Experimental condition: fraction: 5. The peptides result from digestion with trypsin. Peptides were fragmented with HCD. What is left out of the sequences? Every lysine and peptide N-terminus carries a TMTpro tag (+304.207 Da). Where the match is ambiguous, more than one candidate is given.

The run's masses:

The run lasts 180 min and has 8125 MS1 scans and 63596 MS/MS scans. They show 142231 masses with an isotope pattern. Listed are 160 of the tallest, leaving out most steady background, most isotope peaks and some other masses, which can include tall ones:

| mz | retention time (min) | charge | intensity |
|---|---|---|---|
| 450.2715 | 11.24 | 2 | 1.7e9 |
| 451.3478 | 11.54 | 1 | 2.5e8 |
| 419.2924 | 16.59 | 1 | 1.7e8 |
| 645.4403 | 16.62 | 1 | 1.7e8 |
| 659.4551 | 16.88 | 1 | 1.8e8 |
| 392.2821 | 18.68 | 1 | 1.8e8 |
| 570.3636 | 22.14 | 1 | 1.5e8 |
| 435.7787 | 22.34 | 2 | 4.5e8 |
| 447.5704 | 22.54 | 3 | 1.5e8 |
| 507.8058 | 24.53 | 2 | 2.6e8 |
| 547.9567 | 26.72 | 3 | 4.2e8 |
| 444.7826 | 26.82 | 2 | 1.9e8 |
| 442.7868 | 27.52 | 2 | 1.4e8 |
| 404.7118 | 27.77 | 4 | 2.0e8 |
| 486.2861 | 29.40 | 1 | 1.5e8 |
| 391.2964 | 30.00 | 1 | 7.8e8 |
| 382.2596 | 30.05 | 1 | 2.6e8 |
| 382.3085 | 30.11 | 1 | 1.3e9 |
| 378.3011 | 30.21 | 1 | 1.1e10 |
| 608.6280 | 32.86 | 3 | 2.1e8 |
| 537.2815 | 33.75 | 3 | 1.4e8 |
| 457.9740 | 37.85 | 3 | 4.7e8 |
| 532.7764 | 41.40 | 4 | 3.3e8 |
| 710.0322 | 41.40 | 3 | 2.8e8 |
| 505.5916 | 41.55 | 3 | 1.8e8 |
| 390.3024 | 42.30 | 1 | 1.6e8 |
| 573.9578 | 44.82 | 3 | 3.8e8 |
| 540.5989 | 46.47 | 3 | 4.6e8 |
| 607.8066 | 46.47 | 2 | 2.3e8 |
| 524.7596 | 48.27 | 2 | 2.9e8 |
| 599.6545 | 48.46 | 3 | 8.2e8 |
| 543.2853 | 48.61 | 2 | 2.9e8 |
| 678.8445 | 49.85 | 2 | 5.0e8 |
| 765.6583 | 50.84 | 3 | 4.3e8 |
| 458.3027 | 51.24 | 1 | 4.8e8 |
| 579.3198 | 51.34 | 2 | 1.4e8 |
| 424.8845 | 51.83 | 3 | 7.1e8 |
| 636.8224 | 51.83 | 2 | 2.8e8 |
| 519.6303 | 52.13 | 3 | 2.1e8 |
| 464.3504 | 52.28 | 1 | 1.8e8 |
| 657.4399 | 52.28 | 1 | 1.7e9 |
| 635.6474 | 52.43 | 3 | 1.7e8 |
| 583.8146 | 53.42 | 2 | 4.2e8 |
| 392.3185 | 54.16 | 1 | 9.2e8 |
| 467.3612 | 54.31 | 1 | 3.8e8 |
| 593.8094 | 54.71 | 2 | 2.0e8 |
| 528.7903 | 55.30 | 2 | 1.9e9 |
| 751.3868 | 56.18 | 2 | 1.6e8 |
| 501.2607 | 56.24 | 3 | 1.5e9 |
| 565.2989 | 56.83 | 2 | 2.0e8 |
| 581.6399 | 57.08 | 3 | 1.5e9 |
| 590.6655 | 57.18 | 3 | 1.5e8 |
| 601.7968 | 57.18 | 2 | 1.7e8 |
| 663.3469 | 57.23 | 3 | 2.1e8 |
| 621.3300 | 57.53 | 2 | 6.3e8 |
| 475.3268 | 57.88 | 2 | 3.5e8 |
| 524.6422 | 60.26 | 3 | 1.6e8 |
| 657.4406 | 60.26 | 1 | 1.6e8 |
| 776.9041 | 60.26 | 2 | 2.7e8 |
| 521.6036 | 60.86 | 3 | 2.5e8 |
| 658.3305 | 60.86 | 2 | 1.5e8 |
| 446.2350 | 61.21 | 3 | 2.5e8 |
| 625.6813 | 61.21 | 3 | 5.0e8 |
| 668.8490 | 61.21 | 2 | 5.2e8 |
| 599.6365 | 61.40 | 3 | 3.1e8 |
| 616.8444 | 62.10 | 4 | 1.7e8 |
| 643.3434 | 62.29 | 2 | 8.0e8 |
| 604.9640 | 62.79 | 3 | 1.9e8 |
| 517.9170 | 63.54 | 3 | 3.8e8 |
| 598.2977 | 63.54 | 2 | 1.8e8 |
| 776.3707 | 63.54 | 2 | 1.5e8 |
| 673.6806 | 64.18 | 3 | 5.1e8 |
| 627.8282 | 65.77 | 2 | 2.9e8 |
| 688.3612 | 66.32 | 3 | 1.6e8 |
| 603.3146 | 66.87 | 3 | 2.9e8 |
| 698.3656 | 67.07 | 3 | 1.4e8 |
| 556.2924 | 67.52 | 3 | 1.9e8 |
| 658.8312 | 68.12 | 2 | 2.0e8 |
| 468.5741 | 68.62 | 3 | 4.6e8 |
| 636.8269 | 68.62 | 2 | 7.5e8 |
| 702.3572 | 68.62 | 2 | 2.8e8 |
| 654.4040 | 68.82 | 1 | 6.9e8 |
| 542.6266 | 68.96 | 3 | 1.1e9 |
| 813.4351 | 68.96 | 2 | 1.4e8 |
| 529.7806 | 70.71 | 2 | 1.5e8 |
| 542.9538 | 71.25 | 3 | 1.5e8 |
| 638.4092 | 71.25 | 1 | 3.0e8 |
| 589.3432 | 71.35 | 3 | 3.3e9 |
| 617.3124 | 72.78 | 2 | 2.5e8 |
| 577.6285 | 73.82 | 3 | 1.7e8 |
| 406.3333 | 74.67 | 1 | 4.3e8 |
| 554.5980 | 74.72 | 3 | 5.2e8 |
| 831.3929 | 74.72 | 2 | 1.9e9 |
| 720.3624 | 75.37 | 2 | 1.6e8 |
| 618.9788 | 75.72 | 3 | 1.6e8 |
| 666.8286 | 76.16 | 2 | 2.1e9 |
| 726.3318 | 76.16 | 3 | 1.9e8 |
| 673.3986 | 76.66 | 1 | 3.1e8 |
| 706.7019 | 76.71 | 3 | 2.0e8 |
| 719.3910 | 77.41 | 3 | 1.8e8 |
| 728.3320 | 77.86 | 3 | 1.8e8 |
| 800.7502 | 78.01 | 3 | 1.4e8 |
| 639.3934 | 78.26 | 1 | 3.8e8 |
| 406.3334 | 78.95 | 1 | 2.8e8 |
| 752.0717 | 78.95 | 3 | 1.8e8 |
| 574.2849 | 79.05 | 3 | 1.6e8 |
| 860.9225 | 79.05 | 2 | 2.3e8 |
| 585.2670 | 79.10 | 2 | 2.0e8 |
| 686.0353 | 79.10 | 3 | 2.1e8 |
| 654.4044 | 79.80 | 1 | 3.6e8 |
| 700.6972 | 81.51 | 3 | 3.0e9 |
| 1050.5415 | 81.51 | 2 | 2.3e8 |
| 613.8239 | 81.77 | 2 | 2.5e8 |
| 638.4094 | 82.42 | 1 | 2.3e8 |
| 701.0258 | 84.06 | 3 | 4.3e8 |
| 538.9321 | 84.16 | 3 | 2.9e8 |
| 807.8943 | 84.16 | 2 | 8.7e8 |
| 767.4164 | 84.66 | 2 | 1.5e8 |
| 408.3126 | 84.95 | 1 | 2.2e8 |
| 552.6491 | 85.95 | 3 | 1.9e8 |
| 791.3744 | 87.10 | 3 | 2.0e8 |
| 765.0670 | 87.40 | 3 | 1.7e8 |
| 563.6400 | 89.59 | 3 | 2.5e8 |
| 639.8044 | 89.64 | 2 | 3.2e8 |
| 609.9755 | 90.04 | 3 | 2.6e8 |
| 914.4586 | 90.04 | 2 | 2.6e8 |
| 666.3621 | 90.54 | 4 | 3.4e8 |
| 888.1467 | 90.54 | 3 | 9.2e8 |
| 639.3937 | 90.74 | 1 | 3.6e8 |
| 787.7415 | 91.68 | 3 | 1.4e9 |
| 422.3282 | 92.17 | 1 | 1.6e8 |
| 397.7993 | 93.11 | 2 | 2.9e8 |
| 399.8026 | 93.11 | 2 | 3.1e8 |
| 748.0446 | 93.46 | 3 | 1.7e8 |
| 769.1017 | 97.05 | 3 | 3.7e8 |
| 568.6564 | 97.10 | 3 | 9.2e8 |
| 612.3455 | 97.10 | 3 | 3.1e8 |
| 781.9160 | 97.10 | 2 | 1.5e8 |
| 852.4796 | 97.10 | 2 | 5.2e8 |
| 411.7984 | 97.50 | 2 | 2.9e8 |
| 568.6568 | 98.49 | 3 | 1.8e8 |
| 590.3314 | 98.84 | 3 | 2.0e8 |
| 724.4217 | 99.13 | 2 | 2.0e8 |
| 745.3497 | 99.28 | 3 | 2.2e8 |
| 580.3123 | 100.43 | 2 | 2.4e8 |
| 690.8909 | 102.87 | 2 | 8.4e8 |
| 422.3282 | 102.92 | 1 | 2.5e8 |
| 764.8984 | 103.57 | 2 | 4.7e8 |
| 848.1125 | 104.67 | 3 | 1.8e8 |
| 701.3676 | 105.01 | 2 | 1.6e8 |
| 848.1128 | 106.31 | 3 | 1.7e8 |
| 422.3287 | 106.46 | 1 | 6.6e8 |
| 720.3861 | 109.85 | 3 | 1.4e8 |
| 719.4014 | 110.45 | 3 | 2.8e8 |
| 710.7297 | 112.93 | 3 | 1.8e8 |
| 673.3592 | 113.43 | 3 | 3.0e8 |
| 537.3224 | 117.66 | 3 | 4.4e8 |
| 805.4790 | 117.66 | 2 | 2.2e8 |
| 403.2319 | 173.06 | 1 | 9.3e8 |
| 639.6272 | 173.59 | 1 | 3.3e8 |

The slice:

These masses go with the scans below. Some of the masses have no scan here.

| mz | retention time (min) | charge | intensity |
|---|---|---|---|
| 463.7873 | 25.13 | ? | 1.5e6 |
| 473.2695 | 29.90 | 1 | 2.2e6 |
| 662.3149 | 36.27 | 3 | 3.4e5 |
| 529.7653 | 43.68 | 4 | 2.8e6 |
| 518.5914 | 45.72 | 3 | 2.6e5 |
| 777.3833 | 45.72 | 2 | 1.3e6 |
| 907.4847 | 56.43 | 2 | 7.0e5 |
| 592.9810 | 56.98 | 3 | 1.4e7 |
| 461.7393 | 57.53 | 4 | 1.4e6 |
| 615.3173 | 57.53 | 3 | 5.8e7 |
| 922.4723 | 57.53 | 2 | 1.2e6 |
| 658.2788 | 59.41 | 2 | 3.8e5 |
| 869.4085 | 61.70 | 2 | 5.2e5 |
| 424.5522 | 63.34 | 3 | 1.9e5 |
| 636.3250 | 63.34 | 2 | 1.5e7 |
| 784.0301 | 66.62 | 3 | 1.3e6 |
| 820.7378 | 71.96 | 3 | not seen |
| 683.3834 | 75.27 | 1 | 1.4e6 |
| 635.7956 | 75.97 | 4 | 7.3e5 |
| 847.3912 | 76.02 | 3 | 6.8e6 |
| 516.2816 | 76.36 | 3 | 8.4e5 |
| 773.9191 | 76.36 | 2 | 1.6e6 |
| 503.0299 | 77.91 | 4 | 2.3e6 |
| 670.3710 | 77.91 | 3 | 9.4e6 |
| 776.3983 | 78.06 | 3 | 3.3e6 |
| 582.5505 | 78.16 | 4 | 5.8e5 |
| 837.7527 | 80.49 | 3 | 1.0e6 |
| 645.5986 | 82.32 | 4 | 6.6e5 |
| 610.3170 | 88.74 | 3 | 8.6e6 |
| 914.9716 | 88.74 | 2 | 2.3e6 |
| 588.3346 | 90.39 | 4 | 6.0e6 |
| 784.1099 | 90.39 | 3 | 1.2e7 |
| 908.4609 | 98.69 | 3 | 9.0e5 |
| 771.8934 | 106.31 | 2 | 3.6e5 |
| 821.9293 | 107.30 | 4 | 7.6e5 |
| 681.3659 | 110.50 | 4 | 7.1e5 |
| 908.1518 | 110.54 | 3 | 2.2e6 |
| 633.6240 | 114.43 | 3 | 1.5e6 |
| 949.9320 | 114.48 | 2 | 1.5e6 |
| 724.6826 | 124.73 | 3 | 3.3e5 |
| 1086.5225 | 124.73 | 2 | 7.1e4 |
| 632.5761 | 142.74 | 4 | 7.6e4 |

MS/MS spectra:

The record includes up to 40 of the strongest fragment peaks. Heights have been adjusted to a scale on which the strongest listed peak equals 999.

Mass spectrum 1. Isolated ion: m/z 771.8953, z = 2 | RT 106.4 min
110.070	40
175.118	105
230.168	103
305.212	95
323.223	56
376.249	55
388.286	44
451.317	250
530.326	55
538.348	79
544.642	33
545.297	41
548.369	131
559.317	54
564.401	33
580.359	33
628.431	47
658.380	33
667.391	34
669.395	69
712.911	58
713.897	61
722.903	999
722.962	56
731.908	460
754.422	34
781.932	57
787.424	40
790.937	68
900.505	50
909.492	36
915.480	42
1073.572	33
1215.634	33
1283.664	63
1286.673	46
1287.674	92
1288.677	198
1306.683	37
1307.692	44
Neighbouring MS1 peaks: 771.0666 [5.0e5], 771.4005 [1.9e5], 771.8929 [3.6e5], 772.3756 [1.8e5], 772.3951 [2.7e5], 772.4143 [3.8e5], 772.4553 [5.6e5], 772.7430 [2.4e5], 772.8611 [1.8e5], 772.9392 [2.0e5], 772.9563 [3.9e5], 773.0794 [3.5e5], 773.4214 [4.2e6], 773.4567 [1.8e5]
Peak identities: 175.118 y1; 530.326 y4; 787.424 y6; 900.505 y7; 545.297 b3-H3PO4; 658.380 b4-H3PO4; 915.480 b6-H3PO4; 722.903 precursor-H3PO4++; 305.212 tag ion
Leading candidate: GNS[Phospho]LQEILER (confidence 65%); something unlisted (confidence 35%)

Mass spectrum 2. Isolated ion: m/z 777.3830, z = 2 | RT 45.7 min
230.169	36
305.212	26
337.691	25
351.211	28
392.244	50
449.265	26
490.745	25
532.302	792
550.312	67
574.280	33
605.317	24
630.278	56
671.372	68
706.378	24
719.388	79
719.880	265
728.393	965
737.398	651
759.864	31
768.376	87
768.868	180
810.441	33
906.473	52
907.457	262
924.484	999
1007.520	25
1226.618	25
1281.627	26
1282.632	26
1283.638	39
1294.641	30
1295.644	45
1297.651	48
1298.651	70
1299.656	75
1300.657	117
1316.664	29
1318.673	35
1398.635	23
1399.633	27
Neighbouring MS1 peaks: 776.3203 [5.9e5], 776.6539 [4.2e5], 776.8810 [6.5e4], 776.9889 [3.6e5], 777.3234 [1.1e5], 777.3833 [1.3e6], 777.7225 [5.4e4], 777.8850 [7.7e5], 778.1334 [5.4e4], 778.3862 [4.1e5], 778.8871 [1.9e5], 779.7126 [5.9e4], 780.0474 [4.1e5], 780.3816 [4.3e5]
Peak identities: 574.280 y6; 924.484 y9; 392.244 b1; 449.265 b2; 630.278 b3; 490.745 b6++; 906.473 y9-H2O; 907.457 y9-NH3; 1007.520 y10-H3PO4; 532.302 b3-H3PO4; 728.393 precursor-H3PO4++; 768.376 precursor-H2O++; 768.868 precursor-NH3++; 351.211 internal PPR; 305.212 tag ion
Leading candidate: SGT[Phospho]PPRPGSVTN (confidence 65%); something unlisted (confidence 35%)

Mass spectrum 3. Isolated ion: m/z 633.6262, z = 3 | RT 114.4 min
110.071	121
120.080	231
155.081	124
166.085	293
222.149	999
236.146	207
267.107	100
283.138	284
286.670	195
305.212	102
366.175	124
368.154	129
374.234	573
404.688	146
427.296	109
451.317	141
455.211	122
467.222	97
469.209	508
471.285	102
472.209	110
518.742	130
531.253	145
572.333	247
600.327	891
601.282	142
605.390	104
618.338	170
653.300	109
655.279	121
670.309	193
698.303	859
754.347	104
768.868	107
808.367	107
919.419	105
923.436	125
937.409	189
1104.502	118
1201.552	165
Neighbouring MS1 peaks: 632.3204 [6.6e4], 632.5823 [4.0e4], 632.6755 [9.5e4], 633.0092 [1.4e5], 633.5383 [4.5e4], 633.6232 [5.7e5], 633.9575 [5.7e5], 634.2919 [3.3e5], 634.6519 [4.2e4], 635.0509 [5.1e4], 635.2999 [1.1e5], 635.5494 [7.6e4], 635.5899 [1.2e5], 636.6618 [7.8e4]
Peak identities: 166.085 y1; 531.253 y4; 919.419 y7; 1104.502 y9; 1201.552 y10; 601.282 y10++; 472.209 b1; 698.303 b3; 471.285 b2-H3PO4; 600.327 b3-H3PO4; 768.868 b11-H3PO4++; 670.309 a3; 155.081 internal PG; 267.107 internal HE; 283.138 internal PGQ; 366.175 internal HEV; 368.154 internal THE; 467.222 internal THEV; 110.071 Imm-H; 120.080 Imm-F; 305.212 tag ion
Leading candidate: S[Phospho]PEPGQTWTHEVF (confidence 99%)

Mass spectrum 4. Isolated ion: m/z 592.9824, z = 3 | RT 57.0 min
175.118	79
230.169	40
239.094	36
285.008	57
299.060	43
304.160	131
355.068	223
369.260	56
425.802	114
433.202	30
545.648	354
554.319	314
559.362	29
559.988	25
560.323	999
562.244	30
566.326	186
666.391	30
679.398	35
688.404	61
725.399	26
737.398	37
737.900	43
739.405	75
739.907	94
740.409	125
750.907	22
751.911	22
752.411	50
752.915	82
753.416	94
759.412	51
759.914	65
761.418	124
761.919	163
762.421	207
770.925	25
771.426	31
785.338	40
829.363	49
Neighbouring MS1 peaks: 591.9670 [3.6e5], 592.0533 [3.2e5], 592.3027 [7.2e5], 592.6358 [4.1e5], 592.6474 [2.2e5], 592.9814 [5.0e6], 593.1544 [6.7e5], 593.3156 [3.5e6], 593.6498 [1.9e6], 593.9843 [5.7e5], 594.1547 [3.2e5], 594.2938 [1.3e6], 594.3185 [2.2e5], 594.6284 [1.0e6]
Peak identities: 175.118 y1; 304.160 y2; 433.202 y3; 562.244 y4; 369.260 b1++; 425.802 b2++; 737.398 b7++; 829.363 y7-H3PO4; 559.362 b5-H3PO4++; 688.404 b7-H3PO4++; 560.323 precursor-H3PO4+++; 737.900 b7++ M+1
Leading candidate: KLPTS[Phospho]EEER (confidence 75%); KLPT[Phospho]SEEER (confidence 20%)
Same sequence; the site is what is uncertain.

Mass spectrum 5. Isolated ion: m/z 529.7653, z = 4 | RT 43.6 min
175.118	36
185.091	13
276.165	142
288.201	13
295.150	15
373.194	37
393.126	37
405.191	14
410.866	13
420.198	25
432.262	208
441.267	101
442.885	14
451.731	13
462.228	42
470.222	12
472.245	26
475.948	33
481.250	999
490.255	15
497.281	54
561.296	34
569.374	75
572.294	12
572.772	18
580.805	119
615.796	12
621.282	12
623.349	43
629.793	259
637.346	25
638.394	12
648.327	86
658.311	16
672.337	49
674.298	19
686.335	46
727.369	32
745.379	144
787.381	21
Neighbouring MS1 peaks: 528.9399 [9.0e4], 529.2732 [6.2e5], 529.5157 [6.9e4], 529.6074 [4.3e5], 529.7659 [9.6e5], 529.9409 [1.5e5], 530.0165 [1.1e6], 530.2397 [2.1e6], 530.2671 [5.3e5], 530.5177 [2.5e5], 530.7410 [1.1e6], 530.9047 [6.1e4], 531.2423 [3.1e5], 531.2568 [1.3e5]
Peak identities: 175.118 y1; 276.165 y2; 462.228 y4; 561.296 y5; 648.327 y6; 745.379 y7; 373.194 y7++; 572.772 b7++; 629.793 b8++; 420.198 b8+++; 686.335 b9++; 727.369 y7-H2O; 580.805 b8-H3PO4++; 621.282 b8-NH3++; 637.346 b9-H3PO4++; 470.222 internal PSVAD
Leading candidate: RRSES[Phospho]SGNLPSVADTR (confidence 40%); RRSESS[Phospho]GNLPSVADTR (confidence 40%); RRS[Phospho]ESSGNLPSVADTR (confidence 20%)
Same sequence; the site is what is uncertain.

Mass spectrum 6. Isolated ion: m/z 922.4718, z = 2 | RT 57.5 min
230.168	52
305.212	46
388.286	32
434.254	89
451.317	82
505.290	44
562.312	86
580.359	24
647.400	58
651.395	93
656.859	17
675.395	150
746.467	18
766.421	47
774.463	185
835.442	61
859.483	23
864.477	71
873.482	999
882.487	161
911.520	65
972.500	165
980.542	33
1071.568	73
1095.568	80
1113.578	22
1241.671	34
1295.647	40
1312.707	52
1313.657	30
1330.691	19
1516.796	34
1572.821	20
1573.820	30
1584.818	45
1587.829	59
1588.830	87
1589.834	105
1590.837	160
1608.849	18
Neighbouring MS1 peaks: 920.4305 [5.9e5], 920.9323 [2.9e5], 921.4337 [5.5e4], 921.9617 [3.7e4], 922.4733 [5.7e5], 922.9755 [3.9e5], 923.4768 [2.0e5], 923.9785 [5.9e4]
Peak identities: 451.317 y1; 580.359 y2; 651.395 y3; 766.421 y4; 434.254 b1; 505.290 b2; 562.312 b3; 675.395 b4; 774.463 b5; 911.520 b6; 835.442 y5-H3PO4; 972.500 y6-H3PO4; 1071.568 y7-H3PO4; 1241.671 y9-H3PO4; 1312.707 y10-H3PO4; 656.859 y10-H3PO4++; 980.542 b7-H3PO4; 1095.568 b8-H3PO4; 1295.647 b10-H3PO4; 647.400 a4; 746.467 a5; 873.482 precursor-H3PO4++; 305.212 tag ion
Leading candidate: EAGIVHS[Phospho]DAEK (confidence 99%)

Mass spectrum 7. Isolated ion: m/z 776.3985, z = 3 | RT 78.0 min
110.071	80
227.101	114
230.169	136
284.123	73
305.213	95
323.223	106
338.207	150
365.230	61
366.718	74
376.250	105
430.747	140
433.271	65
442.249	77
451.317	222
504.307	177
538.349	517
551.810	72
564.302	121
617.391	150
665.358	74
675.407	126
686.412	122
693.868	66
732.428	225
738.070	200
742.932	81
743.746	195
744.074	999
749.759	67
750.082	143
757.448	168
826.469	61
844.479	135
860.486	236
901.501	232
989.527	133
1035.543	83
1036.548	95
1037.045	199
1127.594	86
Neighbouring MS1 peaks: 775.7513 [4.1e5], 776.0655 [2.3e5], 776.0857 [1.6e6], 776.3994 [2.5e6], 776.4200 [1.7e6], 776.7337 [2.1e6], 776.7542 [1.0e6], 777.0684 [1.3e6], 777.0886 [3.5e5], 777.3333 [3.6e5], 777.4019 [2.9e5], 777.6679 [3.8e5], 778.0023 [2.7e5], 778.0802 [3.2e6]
Peak identities: 451.317 y1; 538.349 y2; 675.407 y3; 338.207 y3++; 732.428 y4; 366.718 y4++; 860.486 y6; 430.747 y6++; 989.527 y7; 551.810 y8++; 376.250 b1; 433.271 b2; 504.307 b3; 617.391 b4; 686.412 b5-H3PO4; 757.448 b6-H3PO4; 844.479 b7-H3PO4; 901.501 b8-H3PO4; 1127.594 b10-H3PO4; 227.101 internal PE; 284.123 internal GPE; 110.071 Imm-H; 305.213 tag ion
Leading candidate: AGAIS[Phospho]ASGPELEGAGHSK (confidence 65%); AGAISAS[Phospho]GPELEGAGHSK (confidence 35%)
Same sequence; the site is what is uncertain.

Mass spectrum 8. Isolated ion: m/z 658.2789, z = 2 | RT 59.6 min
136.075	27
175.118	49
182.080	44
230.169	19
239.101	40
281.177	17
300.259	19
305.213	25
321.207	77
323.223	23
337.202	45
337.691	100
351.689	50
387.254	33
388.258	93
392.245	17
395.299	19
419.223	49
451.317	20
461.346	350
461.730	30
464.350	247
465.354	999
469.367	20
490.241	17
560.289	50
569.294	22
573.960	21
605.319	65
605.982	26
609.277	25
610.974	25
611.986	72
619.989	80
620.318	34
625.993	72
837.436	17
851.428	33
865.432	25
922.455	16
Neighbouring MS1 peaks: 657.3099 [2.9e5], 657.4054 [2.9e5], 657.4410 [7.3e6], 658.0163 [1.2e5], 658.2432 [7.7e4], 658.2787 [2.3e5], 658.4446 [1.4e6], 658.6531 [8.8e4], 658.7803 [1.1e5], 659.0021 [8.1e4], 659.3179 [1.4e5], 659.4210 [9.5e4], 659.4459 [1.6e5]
Peak identities: 182.080 y1; 239.101 y2; 392.245 b1; 605.319 b4-H3PO4; 865.432 b6-H3PO4; 922.455 b7-H3PO4; 136.075 Imm-Y; 305.213 tag ion
Leading candidate: SSGS[Phospho]PYGGGY (confidence 85%); SS[Phospho]GSPYGGGY (confidence 5%)
Same sequence; the site is what is uncertain.

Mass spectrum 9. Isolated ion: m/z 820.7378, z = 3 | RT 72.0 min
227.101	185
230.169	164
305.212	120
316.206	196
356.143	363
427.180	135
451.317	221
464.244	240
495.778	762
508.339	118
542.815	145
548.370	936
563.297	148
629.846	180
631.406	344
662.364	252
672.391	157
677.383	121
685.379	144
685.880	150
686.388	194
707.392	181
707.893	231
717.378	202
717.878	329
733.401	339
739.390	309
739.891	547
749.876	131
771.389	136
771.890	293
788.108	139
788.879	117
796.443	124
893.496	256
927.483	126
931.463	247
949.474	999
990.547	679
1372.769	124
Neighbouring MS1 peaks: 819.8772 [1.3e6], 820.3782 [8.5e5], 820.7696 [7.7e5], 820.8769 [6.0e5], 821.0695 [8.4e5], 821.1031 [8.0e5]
Peak identities: 451.317 y1; 548.370 y2; 927.483 y5; 464.244 y5++; 563.297 b2; 662.364 b3; 733.401 b4; 949.474 b6; 631.406 y3-H3PO4; 316.206 y3-H3PO4++; 931.463 b6-H2O; 227.101 internal EP; 356.143 internal EPE; 427.180 internal PEEA; 305.212 tag ion
Leading candidate: EEVASEPEEAASPTT[Phospho]PK (confidence 98%)

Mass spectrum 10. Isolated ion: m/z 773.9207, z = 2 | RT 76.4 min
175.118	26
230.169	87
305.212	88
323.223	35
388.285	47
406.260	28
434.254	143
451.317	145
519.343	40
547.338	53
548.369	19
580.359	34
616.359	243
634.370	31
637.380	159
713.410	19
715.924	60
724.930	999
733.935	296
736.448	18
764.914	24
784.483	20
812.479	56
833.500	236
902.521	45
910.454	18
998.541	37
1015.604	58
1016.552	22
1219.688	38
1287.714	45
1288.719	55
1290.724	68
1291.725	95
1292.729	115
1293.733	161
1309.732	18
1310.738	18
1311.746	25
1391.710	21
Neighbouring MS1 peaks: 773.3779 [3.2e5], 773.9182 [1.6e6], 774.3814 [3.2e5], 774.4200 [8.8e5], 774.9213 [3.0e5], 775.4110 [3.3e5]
Peak identities: 451.317 y1; 580.359 y2; 637.380 y3; 736.448 y4; 833.500 y5; 434.254 b1; 547.338 b2; 910.454 b5; 902.521 y6-H3PO4; 1015.604 y7-H3PO4; 616.359 b3-H3PO4; 713.410 b4-H3PO4; 812.479 b5-H3PO4; 998.541 b7-H3PO4; 406.260 a1; 519.343 a2; 724.930 precursor-H3PO4++; 764.914 precursor-H2O++; 305.212 tag ion
Leading candidate: EIS[Phospho]PVGEK (confidence 99%)

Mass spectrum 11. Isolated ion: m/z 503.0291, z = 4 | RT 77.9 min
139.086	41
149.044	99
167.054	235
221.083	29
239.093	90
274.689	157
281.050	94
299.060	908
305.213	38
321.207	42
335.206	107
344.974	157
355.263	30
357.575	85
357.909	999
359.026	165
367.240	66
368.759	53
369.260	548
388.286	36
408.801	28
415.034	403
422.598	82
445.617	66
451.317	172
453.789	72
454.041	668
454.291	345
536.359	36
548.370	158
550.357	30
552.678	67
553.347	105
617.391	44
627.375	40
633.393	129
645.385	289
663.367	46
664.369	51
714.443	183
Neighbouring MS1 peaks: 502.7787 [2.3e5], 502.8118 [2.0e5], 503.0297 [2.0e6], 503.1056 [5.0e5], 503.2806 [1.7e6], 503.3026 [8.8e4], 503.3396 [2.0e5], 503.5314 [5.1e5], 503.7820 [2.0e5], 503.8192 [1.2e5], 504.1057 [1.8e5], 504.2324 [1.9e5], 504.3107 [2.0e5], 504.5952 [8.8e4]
Peak identities: 451.317 y1; 548.370 y2; 274.689 y2++; 369.260 b1++; 617.391 y3-H3PO4; 714.443 y4-H3PO4; 550.357 b5-H3PO4++; 305.213 tag ion
Leading candidate: KPVS[Phospho]PPS[Phospho]PK (confidence 90%)

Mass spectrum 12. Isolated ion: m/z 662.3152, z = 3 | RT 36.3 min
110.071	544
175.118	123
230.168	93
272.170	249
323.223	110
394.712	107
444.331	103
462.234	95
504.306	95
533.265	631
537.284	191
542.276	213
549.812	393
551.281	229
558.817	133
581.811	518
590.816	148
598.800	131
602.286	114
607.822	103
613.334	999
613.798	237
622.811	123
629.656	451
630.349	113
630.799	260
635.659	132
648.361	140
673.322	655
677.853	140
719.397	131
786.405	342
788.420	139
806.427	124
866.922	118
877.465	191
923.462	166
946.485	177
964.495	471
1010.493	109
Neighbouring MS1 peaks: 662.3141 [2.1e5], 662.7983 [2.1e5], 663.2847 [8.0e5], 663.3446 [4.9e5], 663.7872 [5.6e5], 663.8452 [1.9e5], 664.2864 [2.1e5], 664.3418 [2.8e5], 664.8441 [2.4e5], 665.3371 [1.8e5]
Peak identities: 175.118 y1; 533.265 y5; 504.306 b2; 648.361 b4; 719.397 b5; 806.427 b6; 877.465 b7; 964.495 b8; 551.281 b9++; 607.822 b10++; 602.286 y6-H3PO4; 673.322 y7-H3PO4; 786.405 y8-H3PO4; 923.462 y9-H3PO4; 462.234 y9-H3PO4++; 1010.493 y10-H3PO4; 630.349 b4-H2O; 788.420 b6-H2O; 946.485 b8-H2O; 542.276 b9-H2O++; 677.853 b12-H3PO4++; 629.656 precursor-H3PO4+++; 110.071 Imm-H
Leading candidate: QAGSASASHLAS[Phospho]PSSSR (confidence 99%)

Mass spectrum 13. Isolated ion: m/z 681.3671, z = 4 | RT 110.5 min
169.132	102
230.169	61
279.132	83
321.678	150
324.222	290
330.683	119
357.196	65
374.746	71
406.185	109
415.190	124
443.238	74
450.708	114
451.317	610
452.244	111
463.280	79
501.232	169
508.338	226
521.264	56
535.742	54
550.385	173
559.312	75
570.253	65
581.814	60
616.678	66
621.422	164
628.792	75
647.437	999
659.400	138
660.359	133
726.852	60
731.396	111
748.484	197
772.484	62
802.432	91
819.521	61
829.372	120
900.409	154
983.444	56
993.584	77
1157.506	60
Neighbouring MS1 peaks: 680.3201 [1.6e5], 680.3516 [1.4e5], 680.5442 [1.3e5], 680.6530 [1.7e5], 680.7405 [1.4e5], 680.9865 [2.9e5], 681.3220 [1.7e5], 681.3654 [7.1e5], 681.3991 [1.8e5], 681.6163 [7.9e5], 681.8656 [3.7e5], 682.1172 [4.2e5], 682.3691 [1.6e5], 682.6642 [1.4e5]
Peak identities: 451.317 y1; 550.385 y2; 647.437 y3; 324.222 y3++; 748.484 y4; 374.746 y4++; 819.521 y5; 993.584 y7; 829.372 b5; 900.409 b6; 559.312 b3-H3PO4; 660.359 b4-H3PO4; 731.396 b5-H3PO4; 802.432 b6-H3PO4; 983.444 b7-H2O; 1157.506 b9-H2O
Leading candidate: ANS[Phospho]TAATSSVLTIQSSATPVK (confidence 85%); something unlisted (confidence 15%)

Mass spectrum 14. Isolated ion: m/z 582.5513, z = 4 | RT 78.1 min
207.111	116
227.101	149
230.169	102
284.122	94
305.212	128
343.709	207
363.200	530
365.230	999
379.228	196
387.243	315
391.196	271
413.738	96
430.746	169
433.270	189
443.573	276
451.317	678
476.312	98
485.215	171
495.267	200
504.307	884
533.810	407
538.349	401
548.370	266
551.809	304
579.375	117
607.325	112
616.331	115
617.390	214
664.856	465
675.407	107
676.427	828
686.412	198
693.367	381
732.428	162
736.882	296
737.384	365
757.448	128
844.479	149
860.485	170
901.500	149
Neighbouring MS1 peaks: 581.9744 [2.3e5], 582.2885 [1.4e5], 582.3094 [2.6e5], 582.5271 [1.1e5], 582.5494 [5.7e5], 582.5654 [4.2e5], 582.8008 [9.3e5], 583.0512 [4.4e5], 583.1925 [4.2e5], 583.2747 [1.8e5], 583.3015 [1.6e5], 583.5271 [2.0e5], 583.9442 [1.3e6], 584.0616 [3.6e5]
Peak identities: 451.317 y1; 538.349 y2; 675.407 y3; 732.428 y4; 860.485 y6; 430.746 y6++; 495.267 y7++; 551.809 y8++; 616.331 y9++; 664.856 y10++; 443.573 y10+++; 693.367 y11++; 736.882 y12++; 433.270 b2; 504.307 b3; 617.390 b4; 607.325 y9-H2O++; 686.412 b5-H3PO4; 757.448 b6-H3PO4; 844.479 b7-H3PO4; 901.500 b8-H3PO4; 476.312 a3; 227.101 internal PE; 284.122 internal GPE; 305.212 tag ion; 737.384 y12++ M+1
Leading candidate: AGAIS[Phospho]ASGPELEGAGHSK (confidence 99%)

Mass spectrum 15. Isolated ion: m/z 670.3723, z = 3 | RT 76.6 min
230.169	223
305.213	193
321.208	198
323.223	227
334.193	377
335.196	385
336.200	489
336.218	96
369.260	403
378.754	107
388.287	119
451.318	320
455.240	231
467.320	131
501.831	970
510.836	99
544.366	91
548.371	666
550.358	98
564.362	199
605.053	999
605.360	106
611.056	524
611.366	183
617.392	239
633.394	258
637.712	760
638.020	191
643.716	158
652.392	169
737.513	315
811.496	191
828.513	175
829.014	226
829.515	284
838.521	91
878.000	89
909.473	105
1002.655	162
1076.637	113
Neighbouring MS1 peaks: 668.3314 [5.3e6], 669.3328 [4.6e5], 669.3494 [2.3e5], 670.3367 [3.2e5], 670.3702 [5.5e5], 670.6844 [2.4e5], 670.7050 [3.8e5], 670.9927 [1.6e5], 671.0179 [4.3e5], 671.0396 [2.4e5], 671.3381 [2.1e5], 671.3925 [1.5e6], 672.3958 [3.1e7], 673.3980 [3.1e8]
Same neutral mass as scan 11, at another charge. The peaks in common include scan 11's b1++, y1 and y2.
Peak identities: 451.318 y1; 548.371 y2; 909.473 y5; 455.240 y5++; 737.513 b1; 369.260 b1++; 467.320 b3++; 617.392 y3-H3PO4; 811.496 y5-H3PO4; 1002.655 b4-H3PO4; 501.831 b4-H3PO4++; 550.358 b5-H3PO4++; 637.712 precursor-H3PO4+++; 305.213 tag ion
Leading candidate: KPVS[Phospho]PPS[Phospho]PK (confidence 99%)

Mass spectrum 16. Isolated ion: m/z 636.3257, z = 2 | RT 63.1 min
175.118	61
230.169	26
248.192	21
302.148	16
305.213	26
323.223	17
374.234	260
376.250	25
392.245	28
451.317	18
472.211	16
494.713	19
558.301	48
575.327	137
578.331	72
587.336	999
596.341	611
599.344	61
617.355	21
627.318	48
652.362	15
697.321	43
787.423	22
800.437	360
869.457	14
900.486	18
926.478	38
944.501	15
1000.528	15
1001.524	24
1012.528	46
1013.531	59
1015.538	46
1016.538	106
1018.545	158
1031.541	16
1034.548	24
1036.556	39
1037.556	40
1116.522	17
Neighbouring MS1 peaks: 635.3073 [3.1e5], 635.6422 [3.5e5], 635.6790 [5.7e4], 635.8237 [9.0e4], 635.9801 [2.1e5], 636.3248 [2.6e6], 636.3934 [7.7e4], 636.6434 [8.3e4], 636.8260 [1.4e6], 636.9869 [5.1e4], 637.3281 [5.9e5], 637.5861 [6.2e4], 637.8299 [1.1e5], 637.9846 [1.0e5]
Peak identities: 175.118 y1; 575.327 y5; 800.437 y7; 472.211 b1; 697.321 b3; 558.301 y5-NH3; 599.344 b3-H3PO4; 900.486 b6-H3PO4; 587.336 precursor-H3PO4++; 627.318 precursor-H2O++; 302.148 internal PGF; 305.213 tag ion
Leading candidate: S[Phospho]PQPGFVR (confidence 98%)

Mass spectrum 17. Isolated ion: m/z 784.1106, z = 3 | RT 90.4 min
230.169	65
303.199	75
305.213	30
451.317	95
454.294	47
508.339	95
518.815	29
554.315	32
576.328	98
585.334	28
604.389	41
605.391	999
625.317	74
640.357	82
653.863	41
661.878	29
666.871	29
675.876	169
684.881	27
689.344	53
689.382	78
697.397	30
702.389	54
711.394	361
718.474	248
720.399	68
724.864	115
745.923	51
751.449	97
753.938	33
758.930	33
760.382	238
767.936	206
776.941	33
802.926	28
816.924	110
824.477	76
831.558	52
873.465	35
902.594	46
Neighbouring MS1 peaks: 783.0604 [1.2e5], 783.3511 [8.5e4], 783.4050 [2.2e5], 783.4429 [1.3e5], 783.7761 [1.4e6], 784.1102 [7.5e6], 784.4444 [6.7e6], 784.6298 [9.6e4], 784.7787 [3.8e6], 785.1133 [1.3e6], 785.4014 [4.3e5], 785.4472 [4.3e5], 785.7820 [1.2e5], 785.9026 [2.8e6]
Peak identities: 451.317 y1; 508.339 y2; 605.391 y3; 303.199 y3++; 718.474 y4; 831.558 y5; 902.594 y6; 625.317 b5++; 689.344 b6++; 724.864 b7++; 760.382 b8++; 816.924 b9++; 873.465 b10++; 454.294 b3-H3PO4++; 518.815 b4-H3PO4++; 576.328 b5-H3PO4++; 640.357 b6-H3PO4++; 675.876 b7-H3PO4++; 711.394 b8-H3PO4++; 767.936 b9-H3PO4++; 824.477 b10-H3PO4++; 751.449 precursor-H3PO4+++; 305.213 tag ion
Leading candidate: KTS[Phospho]EDQAAILPGK (confidence 75%); KT[Phospho]SEDQAAILPGK (confidence 20%)
Same sequence; the site is what is uncertain.

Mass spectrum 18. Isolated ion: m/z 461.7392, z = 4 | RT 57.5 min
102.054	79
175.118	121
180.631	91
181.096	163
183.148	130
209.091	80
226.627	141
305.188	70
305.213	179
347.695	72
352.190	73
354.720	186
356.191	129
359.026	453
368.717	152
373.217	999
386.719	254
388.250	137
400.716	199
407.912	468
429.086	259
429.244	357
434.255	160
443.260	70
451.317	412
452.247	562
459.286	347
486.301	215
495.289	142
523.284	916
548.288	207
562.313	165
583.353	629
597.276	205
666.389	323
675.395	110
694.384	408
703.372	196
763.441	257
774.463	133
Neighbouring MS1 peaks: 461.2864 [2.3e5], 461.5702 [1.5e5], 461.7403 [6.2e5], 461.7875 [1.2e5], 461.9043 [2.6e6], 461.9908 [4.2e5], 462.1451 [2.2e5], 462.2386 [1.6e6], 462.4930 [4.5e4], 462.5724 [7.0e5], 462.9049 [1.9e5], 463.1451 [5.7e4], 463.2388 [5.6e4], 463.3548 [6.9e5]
Same neutral mass as scan 6, at another charge and at about the same time. Shared peaks include that scan's b1, b3, b4, b5 and y1.
Peak identities: 451.317 y1; 434.255 b1; 562.313 b3; 675.395 b4; 774.463 b5; 597.276 b8++; 548.288 b8-H3PO4++; 102.054 Imm-E; 305.213 tag ion
Leading candidate: EAGIVHS[Phospho]DAEK (confidence 80%); something unlisted (confidence 20%)

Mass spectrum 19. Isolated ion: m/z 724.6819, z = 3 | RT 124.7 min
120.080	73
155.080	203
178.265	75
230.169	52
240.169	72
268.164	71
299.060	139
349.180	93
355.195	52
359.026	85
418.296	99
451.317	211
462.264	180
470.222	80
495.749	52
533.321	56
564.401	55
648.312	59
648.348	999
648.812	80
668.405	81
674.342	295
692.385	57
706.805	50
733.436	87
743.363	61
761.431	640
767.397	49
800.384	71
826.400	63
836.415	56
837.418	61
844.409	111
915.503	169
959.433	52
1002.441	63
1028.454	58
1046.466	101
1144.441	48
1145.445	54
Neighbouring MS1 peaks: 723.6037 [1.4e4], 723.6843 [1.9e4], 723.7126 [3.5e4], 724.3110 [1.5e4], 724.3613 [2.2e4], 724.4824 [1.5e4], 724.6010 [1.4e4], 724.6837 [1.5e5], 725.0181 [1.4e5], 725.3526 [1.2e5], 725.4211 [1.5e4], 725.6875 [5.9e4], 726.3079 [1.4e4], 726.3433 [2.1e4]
Peak identities: 349.180 y3; 462.264 y4; 674.342 y6; 1144.441 y10; 418.296 b1; 533.321 b2; 648.348 b3; 761.431 b4; 915.503 b6; 743.363 y7-H3PO4; 844.409 y8-H3PO4; 959.433 y9-H3PO4; 1046.466 y10-H3PO4; 733.436 a4; 155.080 internal PG; 268.164 internal IPG; 355.195 internal PGLS; 470.222 internal PGLSD; 1145.445 y10 M+1
Leading candidate: IDDIPGLSDTS[Phospho]PDLSSR (confidence 95%)

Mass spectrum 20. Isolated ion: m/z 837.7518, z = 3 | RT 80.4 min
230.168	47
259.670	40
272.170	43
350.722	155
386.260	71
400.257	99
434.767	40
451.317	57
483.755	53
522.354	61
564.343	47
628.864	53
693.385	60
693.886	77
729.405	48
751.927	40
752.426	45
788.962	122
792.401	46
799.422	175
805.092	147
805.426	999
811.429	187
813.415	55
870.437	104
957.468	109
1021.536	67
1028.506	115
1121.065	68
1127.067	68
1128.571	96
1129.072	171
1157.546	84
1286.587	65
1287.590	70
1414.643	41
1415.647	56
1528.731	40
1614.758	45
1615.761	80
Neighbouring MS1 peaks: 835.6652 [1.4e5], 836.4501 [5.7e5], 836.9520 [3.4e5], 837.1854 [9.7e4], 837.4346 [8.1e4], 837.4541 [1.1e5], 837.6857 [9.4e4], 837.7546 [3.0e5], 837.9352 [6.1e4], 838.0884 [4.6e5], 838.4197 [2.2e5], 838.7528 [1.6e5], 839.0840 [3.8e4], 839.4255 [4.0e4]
Peak identities: 272.170 y2; 813.415 y8; 870.437 y9; 957.468 y10; 1028.506 y11; 1157.546 y12; 1286.587 y13; 1414.643 y14; 1614.758 y16; 259.670 b2++; 350.722 b4-H3PO4++; 400.257 b5-H3PO4++; 483.755 b6-H2O++; 564.343 b8-H3PO4++; 628.864 b9-H3PO4++; 693.385 b10-H3PO4++; 805.092 precursor-H3PO4+++; 693.886 b10-H3PO4++ M+1; 1287.590 y13 M+1; 1415.647 y14 M+1; 1615.761 y16 M+1
Leading candidate: GRIS[Phospho]VSLQEEASGGPQTASPR (confidence 95%)

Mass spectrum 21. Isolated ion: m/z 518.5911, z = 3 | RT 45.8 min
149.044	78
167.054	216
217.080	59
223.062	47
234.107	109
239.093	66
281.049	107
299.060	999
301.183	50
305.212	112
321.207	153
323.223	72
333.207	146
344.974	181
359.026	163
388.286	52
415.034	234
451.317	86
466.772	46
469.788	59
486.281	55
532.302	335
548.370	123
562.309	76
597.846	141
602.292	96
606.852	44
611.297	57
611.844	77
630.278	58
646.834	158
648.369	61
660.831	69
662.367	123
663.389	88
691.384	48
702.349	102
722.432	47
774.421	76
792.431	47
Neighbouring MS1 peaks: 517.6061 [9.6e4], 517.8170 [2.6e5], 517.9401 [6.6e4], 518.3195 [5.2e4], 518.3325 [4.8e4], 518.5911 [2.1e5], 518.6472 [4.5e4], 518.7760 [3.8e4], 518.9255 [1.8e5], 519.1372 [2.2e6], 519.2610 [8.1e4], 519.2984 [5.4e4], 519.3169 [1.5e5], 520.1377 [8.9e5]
Peak identities: 234.107 y2; 630.278 b3; 611.297 b9++; 660.831 b10++; 217.080 y2-NH3; 532.302 b3-H3PO4; 562.309 b9-H3PO4++; 611.844 b10-H3PO4++; 662.367 b11-H3PO4++; 702.349 b11-H2O++; 602.292 a3; 305.212 tag ion
Leading candidate: SGT[Phospho]PPRPGSVTN (confidence 60%); S[Phospho]GTPPRPGSVTN (confidence 15%); something unlisted (confidence 25%)
Same sequence; the site is what is uncertain.

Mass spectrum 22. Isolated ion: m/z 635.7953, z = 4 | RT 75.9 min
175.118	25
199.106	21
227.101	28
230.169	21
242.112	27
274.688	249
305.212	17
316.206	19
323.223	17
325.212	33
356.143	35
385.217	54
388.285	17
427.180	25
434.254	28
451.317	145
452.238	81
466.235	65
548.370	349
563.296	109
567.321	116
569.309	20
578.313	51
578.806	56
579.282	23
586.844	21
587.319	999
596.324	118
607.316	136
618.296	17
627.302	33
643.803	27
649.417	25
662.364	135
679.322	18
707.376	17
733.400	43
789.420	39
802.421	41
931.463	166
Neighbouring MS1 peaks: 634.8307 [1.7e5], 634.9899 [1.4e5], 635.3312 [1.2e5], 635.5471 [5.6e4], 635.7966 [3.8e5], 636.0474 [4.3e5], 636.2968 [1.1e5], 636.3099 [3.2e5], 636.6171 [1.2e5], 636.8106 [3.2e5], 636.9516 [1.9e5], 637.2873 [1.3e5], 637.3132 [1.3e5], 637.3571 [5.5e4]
Against scan 9, the neutral mass is about 79.96 Da heavier. Recurring here: that scan's b2, b3, b4, y1 and y2.
Peak identities: 451.317 y1; 548.370 y2; 274.688 y2++; 649.417 y3; 325.212 y3++; 434.254 b1; 563.296 b2; 662.364 b3; 733.400 b4; 316.206 y3-H2O++; 707.376 y11-H3PO4++; 802.421 b5-H3PO4; 931.463 b6-H3PO4; 199.106 internal PT; 227.101 internal EP; 356.143 internal EPE; 427.180 internal PEEA; 305.212 tag ion
Leading candidate: EEVAS[Phospho]EPEEAAS[Phospho]PTTPK (confidence 85%); EEVAS[Phospho]EPEEAASPT[Phospho]TPK (confidence 10%)
Same sequence; the site is what is uncertain.

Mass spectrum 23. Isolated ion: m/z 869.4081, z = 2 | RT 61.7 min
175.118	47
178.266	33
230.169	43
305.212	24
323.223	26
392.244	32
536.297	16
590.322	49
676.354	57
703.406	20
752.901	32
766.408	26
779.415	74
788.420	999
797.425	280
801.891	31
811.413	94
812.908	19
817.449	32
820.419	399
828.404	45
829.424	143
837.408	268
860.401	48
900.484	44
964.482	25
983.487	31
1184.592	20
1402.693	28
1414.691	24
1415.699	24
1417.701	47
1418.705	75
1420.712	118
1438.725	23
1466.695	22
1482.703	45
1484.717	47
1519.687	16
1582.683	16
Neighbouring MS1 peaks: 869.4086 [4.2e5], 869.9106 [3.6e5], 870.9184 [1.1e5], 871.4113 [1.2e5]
Peak identities: 175.118 y1; 590.322 y6; 703.406 y7; 817.449 y8; 964.482 y9; 392.244 b1; 536.297 b3; 900.484 y9-CH4SO; 676.354 b5-H3PO4; 820.419 precursor-H3PO4++; 837.408 precursor-CH4SO++; 860.401 precursor-H2O++; 305.212 tag ion
Leading candidate: SGSGT[Phospho]M[Oxidation]NLGGSLTR (confidence 90%)

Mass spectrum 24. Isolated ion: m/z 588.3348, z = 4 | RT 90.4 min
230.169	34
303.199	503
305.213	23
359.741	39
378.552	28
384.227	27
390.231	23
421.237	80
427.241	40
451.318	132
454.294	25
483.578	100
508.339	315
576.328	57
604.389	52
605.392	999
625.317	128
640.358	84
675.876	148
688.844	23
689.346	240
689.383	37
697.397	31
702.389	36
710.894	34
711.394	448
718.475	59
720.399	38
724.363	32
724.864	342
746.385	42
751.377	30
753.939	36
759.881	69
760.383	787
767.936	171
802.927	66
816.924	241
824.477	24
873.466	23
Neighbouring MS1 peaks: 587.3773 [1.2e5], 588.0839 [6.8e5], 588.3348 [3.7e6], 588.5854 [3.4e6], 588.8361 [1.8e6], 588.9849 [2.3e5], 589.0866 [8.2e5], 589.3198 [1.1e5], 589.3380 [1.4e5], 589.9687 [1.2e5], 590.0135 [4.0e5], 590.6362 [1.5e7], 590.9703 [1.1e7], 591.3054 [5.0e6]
Peak identities: 451.318 y1; 508.339 y2; 605.392 y3; 303.199 y3++; 718.475 y4; 359.741 y4++; 625.317 b5++; 689.346 b6++; 724.864 b7++; 760.383 b8++; 816.924 b9++; 873.466 b10++; 454.294 b3-H3PO4++; 576.328 b5-H3PO4++; 640.358 b6-H3PO4++; 675.876 b7-H3PO4++; 711.394 b8-H3PO4++; 751.377 b8-H2O++; 767.936 b9-H3PO4++; 824.477 b10-H3PO4++; 305.213 tag ion
Leading candidate: KTS[Phospho]EDQAAILPGK (confidence 75%); KT[Phospho]SEDQAAILPGK (confidence 20%)
Same sequence; the site is what is uncertain.

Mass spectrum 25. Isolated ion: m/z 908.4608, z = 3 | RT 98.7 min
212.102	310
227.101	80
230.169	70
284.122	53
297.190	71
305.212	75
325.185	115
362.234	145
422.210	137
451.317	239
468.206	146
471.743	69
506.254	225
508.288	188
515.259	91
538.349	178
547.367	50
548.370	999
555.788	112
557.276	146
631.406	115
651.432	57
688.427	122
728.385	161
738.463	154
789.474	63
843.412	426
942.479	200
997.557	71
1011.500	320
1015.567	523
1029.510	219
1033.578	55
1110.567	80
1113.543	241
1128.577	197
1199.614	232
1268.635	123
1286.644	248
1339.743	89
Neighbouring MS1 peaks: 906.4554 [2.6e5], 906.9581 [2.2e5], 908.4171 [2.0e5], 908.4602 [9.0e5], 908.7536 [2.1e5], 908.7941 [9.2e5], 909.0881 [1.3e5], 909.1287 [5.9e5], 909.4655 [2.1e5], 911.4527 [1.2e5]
Peak identities: 451.317 y1; 548.370 y2; 1113.543 y7; 557.276 y7++; 362.234 b1; 728.385 b5; 843.412 b6; 942.479 b7; 1029.510 b8; 1128.577 b9; 1199.614 b10; 1286.644 b11; 631.406 y3-H3PO4; 688.427 y4-H3PO4; 789.474 y5-H3PO4; 1015.567 y7-H3PO4; 508.288 y7-H3PO4++; 1339.743 y10-H3PO4; 1011.500 b8-H2O; 1110.567 b9-H2O; 1268.635 b11-H2O; 212.102 internal PN; 227.101 internal PE; 325.185 internal PNI; 305.212 tag ion
Leading candidate: GPPGDDVSVASPNIPETGT[Phospho]PK (confidence 98%)

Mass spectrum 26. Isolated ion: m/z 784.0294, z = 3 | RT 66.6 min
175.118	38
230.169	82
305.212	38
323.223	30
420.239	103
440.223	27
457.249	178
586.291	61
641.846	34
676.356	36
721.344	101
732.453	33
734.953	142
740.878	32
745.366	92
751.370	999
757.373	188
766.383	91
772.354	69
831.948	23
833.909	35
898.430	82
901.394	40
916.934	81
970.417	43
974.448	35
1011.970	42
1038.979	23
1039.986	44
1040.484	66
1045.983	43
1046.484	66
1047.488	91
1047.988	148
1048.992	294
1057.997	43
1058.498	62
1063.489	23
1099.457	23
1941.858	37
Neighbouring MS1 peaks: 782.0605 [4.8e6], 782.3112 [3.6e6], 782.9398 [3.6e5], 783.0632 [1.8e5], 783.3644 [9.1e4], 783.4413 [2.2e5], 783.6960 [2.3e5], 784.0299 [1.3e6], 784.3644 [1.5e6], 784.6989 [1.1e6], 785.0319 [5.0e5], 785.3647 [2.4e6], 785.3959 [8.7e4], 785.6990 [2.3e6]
Peak identities: 175.118 y1; 457.249 y5; 586.291 y6; 772.354 y8; 901.394 y9; 420.239 b1; 721.344 b3; 641.846 b5++; 440.223 y5-NH3; 970.417 y10-H3PO4; 1099.457 y11-H3PO4; 766.383 y12-H3PO4++; 916.934 y14-H3PO4++; 676.356 b6-H3PO4++; 740.878 b7-H3PO4++; 833.909 b9-H3PO4++; 898.430 b10-H3PO4++; 751.370 precursor-H3PO4+++; 305.212 tag ion
Leading candidate: DWDKES[Phospho]EGEEPAGGR (confidence 99%)

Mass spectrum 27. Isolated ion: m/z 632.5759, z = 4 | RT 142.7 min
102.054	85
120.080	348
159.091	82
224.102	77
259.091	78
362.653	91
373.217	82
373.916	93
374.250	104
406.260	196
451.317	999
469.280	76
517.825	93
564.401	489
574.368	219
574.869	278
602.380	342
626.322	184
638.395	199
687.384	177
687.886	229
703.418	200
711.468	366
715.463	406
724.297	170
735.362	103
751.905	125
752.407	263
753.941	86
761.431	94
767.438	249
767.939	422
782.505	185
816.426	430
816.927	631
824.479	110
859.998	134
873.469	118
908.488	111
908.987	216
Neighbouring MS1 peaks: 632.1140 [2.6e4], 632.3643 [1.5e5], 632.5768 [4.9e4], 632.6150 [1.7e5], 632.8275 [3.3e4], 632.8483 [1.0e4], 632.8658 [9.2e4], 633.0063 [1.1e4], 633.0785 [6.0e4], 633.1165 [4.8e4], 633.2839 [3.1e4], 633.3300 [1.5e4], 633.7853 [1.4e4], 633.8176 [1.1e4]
Peak identities: 373.217 y3; 724.297 y6; 362.653 y6++; 406.260 b1; 602.380 b3; 715.463 b4; 626.322 y6-H3PO4; 159.091 Imm-W
Leading candidate: TPVLPSGPPIADPWAPSS[Phospho]PTR (confidence 55%); TPVLPSGPPIADPWAPS[Phospho]SPTR (confidence 15%); something unlisted (confidence 30%)
Same sequence; the site is what is uncertain.

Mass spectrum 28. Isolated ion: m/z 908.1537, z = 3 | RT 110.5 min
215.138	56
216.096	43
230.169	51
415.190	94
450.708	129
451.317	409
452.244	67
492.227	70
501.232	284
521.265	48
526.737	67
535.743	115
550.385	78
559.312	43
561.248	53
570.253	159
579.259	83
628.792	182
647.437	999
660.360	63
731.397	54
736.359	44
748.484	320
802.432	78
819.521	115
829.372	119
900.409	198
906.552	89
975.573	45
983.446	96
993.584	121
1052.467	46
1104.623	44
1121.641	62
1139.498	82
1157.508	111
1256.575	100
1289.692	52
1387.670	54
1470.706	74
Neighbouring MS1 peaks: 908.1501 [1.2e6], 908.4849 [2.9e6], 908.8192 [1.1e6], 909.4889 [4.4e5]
Same neutral mass as scan 13, in a different charge state and at about the same time. Shared peaks include scan 13's b5, b6, y1, y2, y3, y4, y5 and y7.
Peak identities: 451.317 y1; 550.385 y2; 647.437 y3; 748.484 y4; 819.521 y5; 906.552 y6; 993.584 y7; 1121.641 y8; 829.372 b5; 900.409 b6; 1387.670 b11; 975.573 y7-H2O; 1104.623 y8-NH3; 559.312 b3-H3PO4; 660.360 b4-H3PO4; 731.397 b5-H3PO4; 802.432 b6-H3PO4; 983.446 b7-H2O; 1157.508 b9-H2O; 1256.575 b10-H2O; 1289.692 b11-H3PO4; 1470.706 b12-H2O; 215.138 internal LT; 216.096 internal QS
Leading candidate: ANS[Phospho]TAATSSVLTIQSSATPVK (confidence 80%); ANST[Phospho]AATSSVLTIQSSATPVK (confidence 5%)
Same sequence; the site is what is uncertain.

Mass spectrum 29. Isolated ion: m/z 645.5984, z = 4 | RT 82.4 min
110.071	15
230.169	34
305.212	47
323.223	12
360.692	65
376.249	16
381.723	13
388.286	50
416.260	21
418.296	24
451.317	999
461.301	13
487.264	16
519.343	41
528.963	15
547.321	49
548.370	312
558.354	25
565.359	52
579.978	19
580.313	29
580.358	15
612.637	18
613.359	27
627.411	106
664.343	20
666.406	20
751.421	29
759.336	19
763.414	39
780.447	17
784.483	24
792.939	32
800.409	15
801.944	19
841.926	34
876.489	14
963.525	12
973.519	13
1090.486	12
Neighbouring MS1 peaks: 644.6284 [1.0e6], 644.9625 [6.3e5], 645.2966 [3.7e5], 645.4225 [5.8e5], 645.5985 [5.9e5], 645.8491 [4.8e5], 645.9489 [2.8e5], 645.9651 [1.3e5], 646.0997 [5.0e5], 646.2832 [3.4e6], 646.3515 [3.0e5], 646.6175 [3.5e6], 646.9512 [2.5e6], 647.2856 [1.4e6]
Peak identities: 451.317 y1; 565.359 y2; 666.406 y3; 780.447 y4; 418.296 b1; 519.343 b2; 800.409 b12++; 381.723 y4-H2O++; 784.483 b5-H3PO4; 751.421 b12-H3PO4++; 801.944 b13-H3PO4++; 841.926 b13-H2O++; 110.071 Imm-H; 305.212 tag ion
Leading candidate: LTPVS[Phospho]PVQHQGATVNTNK (confidence 90%)

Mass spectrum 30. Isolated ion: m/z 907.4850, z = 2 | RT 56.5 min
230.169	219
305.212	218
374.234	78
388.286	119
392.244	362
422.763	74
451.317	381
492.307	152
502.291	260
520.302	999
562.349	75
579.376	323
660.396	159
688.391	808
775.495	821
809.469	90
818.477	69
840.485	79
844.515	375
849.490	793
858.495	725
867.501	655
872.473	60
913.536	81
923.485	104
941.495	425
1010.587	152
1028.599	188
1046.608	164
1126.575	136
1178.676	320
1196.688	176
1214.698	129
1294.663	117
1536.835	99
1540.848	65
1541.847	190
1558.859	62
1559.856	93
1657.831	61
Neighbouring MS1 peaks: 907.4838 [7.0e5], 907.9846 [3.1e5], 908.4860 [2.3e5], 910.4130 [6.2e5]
Peak identities: 451.317 y1; 579.376 y2; 775.495 y4; 1126.575 y7; 1294.663 y9; 392.244 b1; 520.302 b2; 688.391 b4; 872.473 b6; 562.349 y2-NH3; 844.515 y5-H3PO4; 422.763 y5-H3PO4++; 1028.599 y7-H3PO4; 1196.688 y9-H3PO4; 502.291 b2-H2O; 941.495 b7-H3PO4; 492.307 a2; 660.396 a4; 858.495 precursor-H3PO4++; 305.212 tag ion
Leading candidate: SQPAPSS[Phospho]PVQK (confidence 99%)

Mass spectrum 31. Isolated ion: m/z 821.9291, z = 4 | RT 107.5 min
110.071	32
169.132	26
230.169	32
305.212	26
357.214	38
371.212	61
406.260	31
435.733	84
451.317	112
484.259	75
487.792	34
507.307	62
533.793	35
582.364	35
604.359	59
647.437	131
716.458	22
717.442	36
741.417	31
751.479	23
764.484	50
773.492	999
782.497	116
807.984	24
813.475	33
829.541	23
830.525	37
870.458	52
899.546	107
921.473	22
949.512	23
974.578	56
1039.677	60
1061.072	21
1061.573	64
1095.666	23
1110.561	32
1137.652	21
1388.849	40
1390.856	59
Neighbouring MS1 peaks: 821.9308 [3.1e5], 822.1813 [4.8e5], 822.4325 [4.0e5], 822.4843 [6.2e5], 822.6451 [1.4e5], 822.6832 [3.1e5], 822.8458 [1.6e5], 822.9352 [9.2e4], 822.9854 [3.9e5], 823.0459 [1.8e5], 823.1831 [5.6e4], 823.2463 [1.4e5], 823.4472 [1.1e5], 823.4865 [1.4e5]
Peak identities: 451.317 y1; 974.578 y6; 487.792 y6++; 604.359 b3; 741.417 b4; 371.212 b4++; 870.458 b5; 435.733 b5++; 484.259 b6++; 533.793 b7++; 1061.072 y17-H3PO4++; 406.260 a1; 110.071 Imm-H; 305.212 tag ion
Leading candidate: ELGHEPVPADLGEVRT[Phospho]PEPPESLK (confidence 75%); something unlisted (confidence 25%)

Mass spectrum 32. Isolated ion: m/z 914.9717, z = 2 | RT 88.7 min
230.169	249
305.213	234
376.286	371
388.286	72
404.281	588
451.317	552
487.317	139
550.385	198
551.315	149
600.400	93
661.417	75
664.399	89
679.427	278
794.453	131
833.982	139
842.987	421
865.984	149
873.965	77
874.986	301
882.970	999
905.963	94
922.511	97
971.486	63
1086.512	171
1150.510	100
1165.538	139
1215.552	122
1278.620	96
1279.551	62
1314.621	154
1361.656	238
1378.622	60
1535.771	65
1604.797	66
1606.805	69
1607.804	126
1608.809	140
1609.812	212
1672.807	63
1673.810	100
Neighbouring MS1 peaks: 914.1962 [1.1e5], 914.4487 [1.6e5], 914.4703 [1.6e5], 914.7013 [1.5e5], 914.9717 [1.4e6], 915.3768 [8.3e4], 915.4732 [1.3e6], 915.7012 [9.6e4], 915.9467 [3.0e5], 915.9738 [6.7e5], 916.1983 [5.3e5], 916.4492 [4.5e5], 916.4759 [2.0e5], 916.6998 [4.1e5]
Peak identities: 451.317 y1; 550.385 y2; 679.427 y3; 794.453 y4; 922.511 y5; 1165.538 y6; 1278.620 y7; 404.281 b1; 551.315 b2; 664.399 b3; 1150.510 b6; 1279.551 b7; 1378.622 b8; 661.417 y3-H2O; 1361.656 y8-CH4SO; 487.317 b2-CH4SO; 600.400 b3-CH4SO; 971.486 b5-CH4SO; 1086.512 b6-CH4SO; 1215.552 b7-CH4SO; 1314.621 b8-CH4SO; 376.286 a1; 865.984 precursor-H3PO4++; 882.970 precursor-CH4SO++; 905.963 precursor-H2O++; 305.213 tag ion
Leading candidate: VM[Oxidation]IY[Phospho]QDEVK (confidence 99%)

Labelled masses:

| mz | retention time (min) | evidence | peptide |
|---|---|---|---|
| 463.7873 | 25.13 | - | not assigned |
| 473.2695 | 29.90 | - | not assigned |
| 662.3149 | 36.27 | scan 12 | QAGSASASHLAS[Phospho]PSSSR |
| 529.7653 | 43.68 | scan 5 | RRSES[Phospho]SGNLPSVADTR (site uncertain) |
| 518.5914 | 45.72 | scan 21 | SGT[Phospho]PPRPGSVTN (uncertain) |
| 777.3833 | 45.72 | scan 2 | SGT[Phospho]PPRPGSVTN (uncertain) |
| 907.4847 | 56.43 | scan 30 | SQPAPSS[Phospho]PVQK |
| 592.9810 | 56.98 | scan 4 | KLPTS[Phospho]EEER (site uncertain) |
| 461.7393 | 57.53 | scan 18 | EAGIVHS[Phospho]DAEK (uncertain) |
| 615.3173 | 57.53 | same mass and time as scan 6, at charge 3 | EAGIVHS[Phospho]DAEK |
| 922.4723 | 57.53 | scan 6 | EAGIVHS[Phospho]DAEK |
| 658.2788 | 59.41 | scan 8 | SSGS[Phospho]PYGGGY (site uncertain) |
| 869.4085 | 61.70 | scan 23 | SGSGT[Phospho]M[Oxidation]NLGGSLTR |
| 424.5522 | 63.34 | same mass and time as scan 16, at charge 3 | S[Phospho]PQPGFVR |
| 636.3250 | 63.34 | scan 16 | S[Phospho]PQPGFVR |
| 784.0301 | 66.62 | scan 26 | DWDKES[Phospho]EGEEPAGGR |
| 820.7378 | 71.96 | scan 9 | EEVASEPEEAASPTT[Phospho]PK |
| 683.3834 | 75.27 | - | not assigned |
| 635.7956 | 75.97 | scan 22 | EEVAS[Phospho]EPEEAAS[Phospho]PTTPK (site uncertain) |
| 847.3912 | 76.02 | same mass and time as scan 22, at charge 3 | EEVAS[Phospho]EPEEAAS[Phospho]PTTPK (site uncertain) |
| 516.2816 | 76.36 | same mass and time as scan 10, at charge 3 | EIS[Phospho]PVGEK |
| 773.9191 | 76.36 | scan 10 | EIS[Phospho]PVGEK |
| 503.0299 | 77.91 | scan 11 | KPVS[Phospho]PPS[Phospho]PK |
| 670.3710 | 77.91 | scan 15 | KPVS[Phospho]PPS[Phospho]PK |
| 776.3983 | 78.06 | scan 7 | AGAIS[Phospho]ASGPELEGAGHSK (site uncertain) |
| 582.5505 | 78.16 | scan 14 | AGAIS[Phospho]ASGPELEGAGHSK |
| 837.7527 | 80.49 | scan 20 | GRIS[Phospho]VSLQEEASGGPQTASPR |
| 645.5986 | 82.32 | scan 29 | LTPVS[Phospho]PVQHQGATVNTNK |
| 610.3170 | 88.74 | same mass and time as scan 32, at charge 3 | VM[Oxidation]IY[Phospho]QDEVK |
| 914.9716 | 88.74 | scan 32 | VM[Oxidation]IY[Phospho]QDEVK |
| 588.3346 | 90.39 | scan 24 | KTS[Phospho]EDQAAILPGK (site uncertain) |
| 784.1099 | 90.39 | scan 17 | KTS[Phospho]EDQAAILPGK (site uncertain) |
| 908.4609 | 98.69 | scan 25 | GPPGDDVSVASPNIPETGT[Phospho]PK |
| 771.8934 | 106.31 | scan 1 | GNS[Phospho]LQEILER (uncertain) |
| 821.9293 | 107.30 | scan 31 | ELGHEPVPADLGEVRT[Phospho]PEPPESLK (uncertain) |
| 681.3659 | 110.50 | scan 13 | ANS[Phospho]TAATSSVLTIQSSATPVK |
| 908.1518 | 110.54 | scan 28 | ANS[Phospho]TAATSSVLTIQSSATPVK (site uncertain) |
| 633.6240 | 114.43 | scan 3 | S[Phospho]PEPGQTWTHEVF |
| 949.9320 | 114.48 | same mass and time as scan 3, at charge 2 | S[Phospho]PEPGQTWTHEVF |
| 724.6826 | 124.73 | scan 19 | IDDIPGLSDTS[Phospho]PDLSSR |
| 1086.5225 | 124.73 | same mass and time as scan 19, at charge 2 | IDDIPGLSDTS[Phospho]PDLSSR |
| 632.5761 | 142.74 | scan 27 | TPVLPSGPPIADPWAPSS[Phospho]PTR (uncertain) |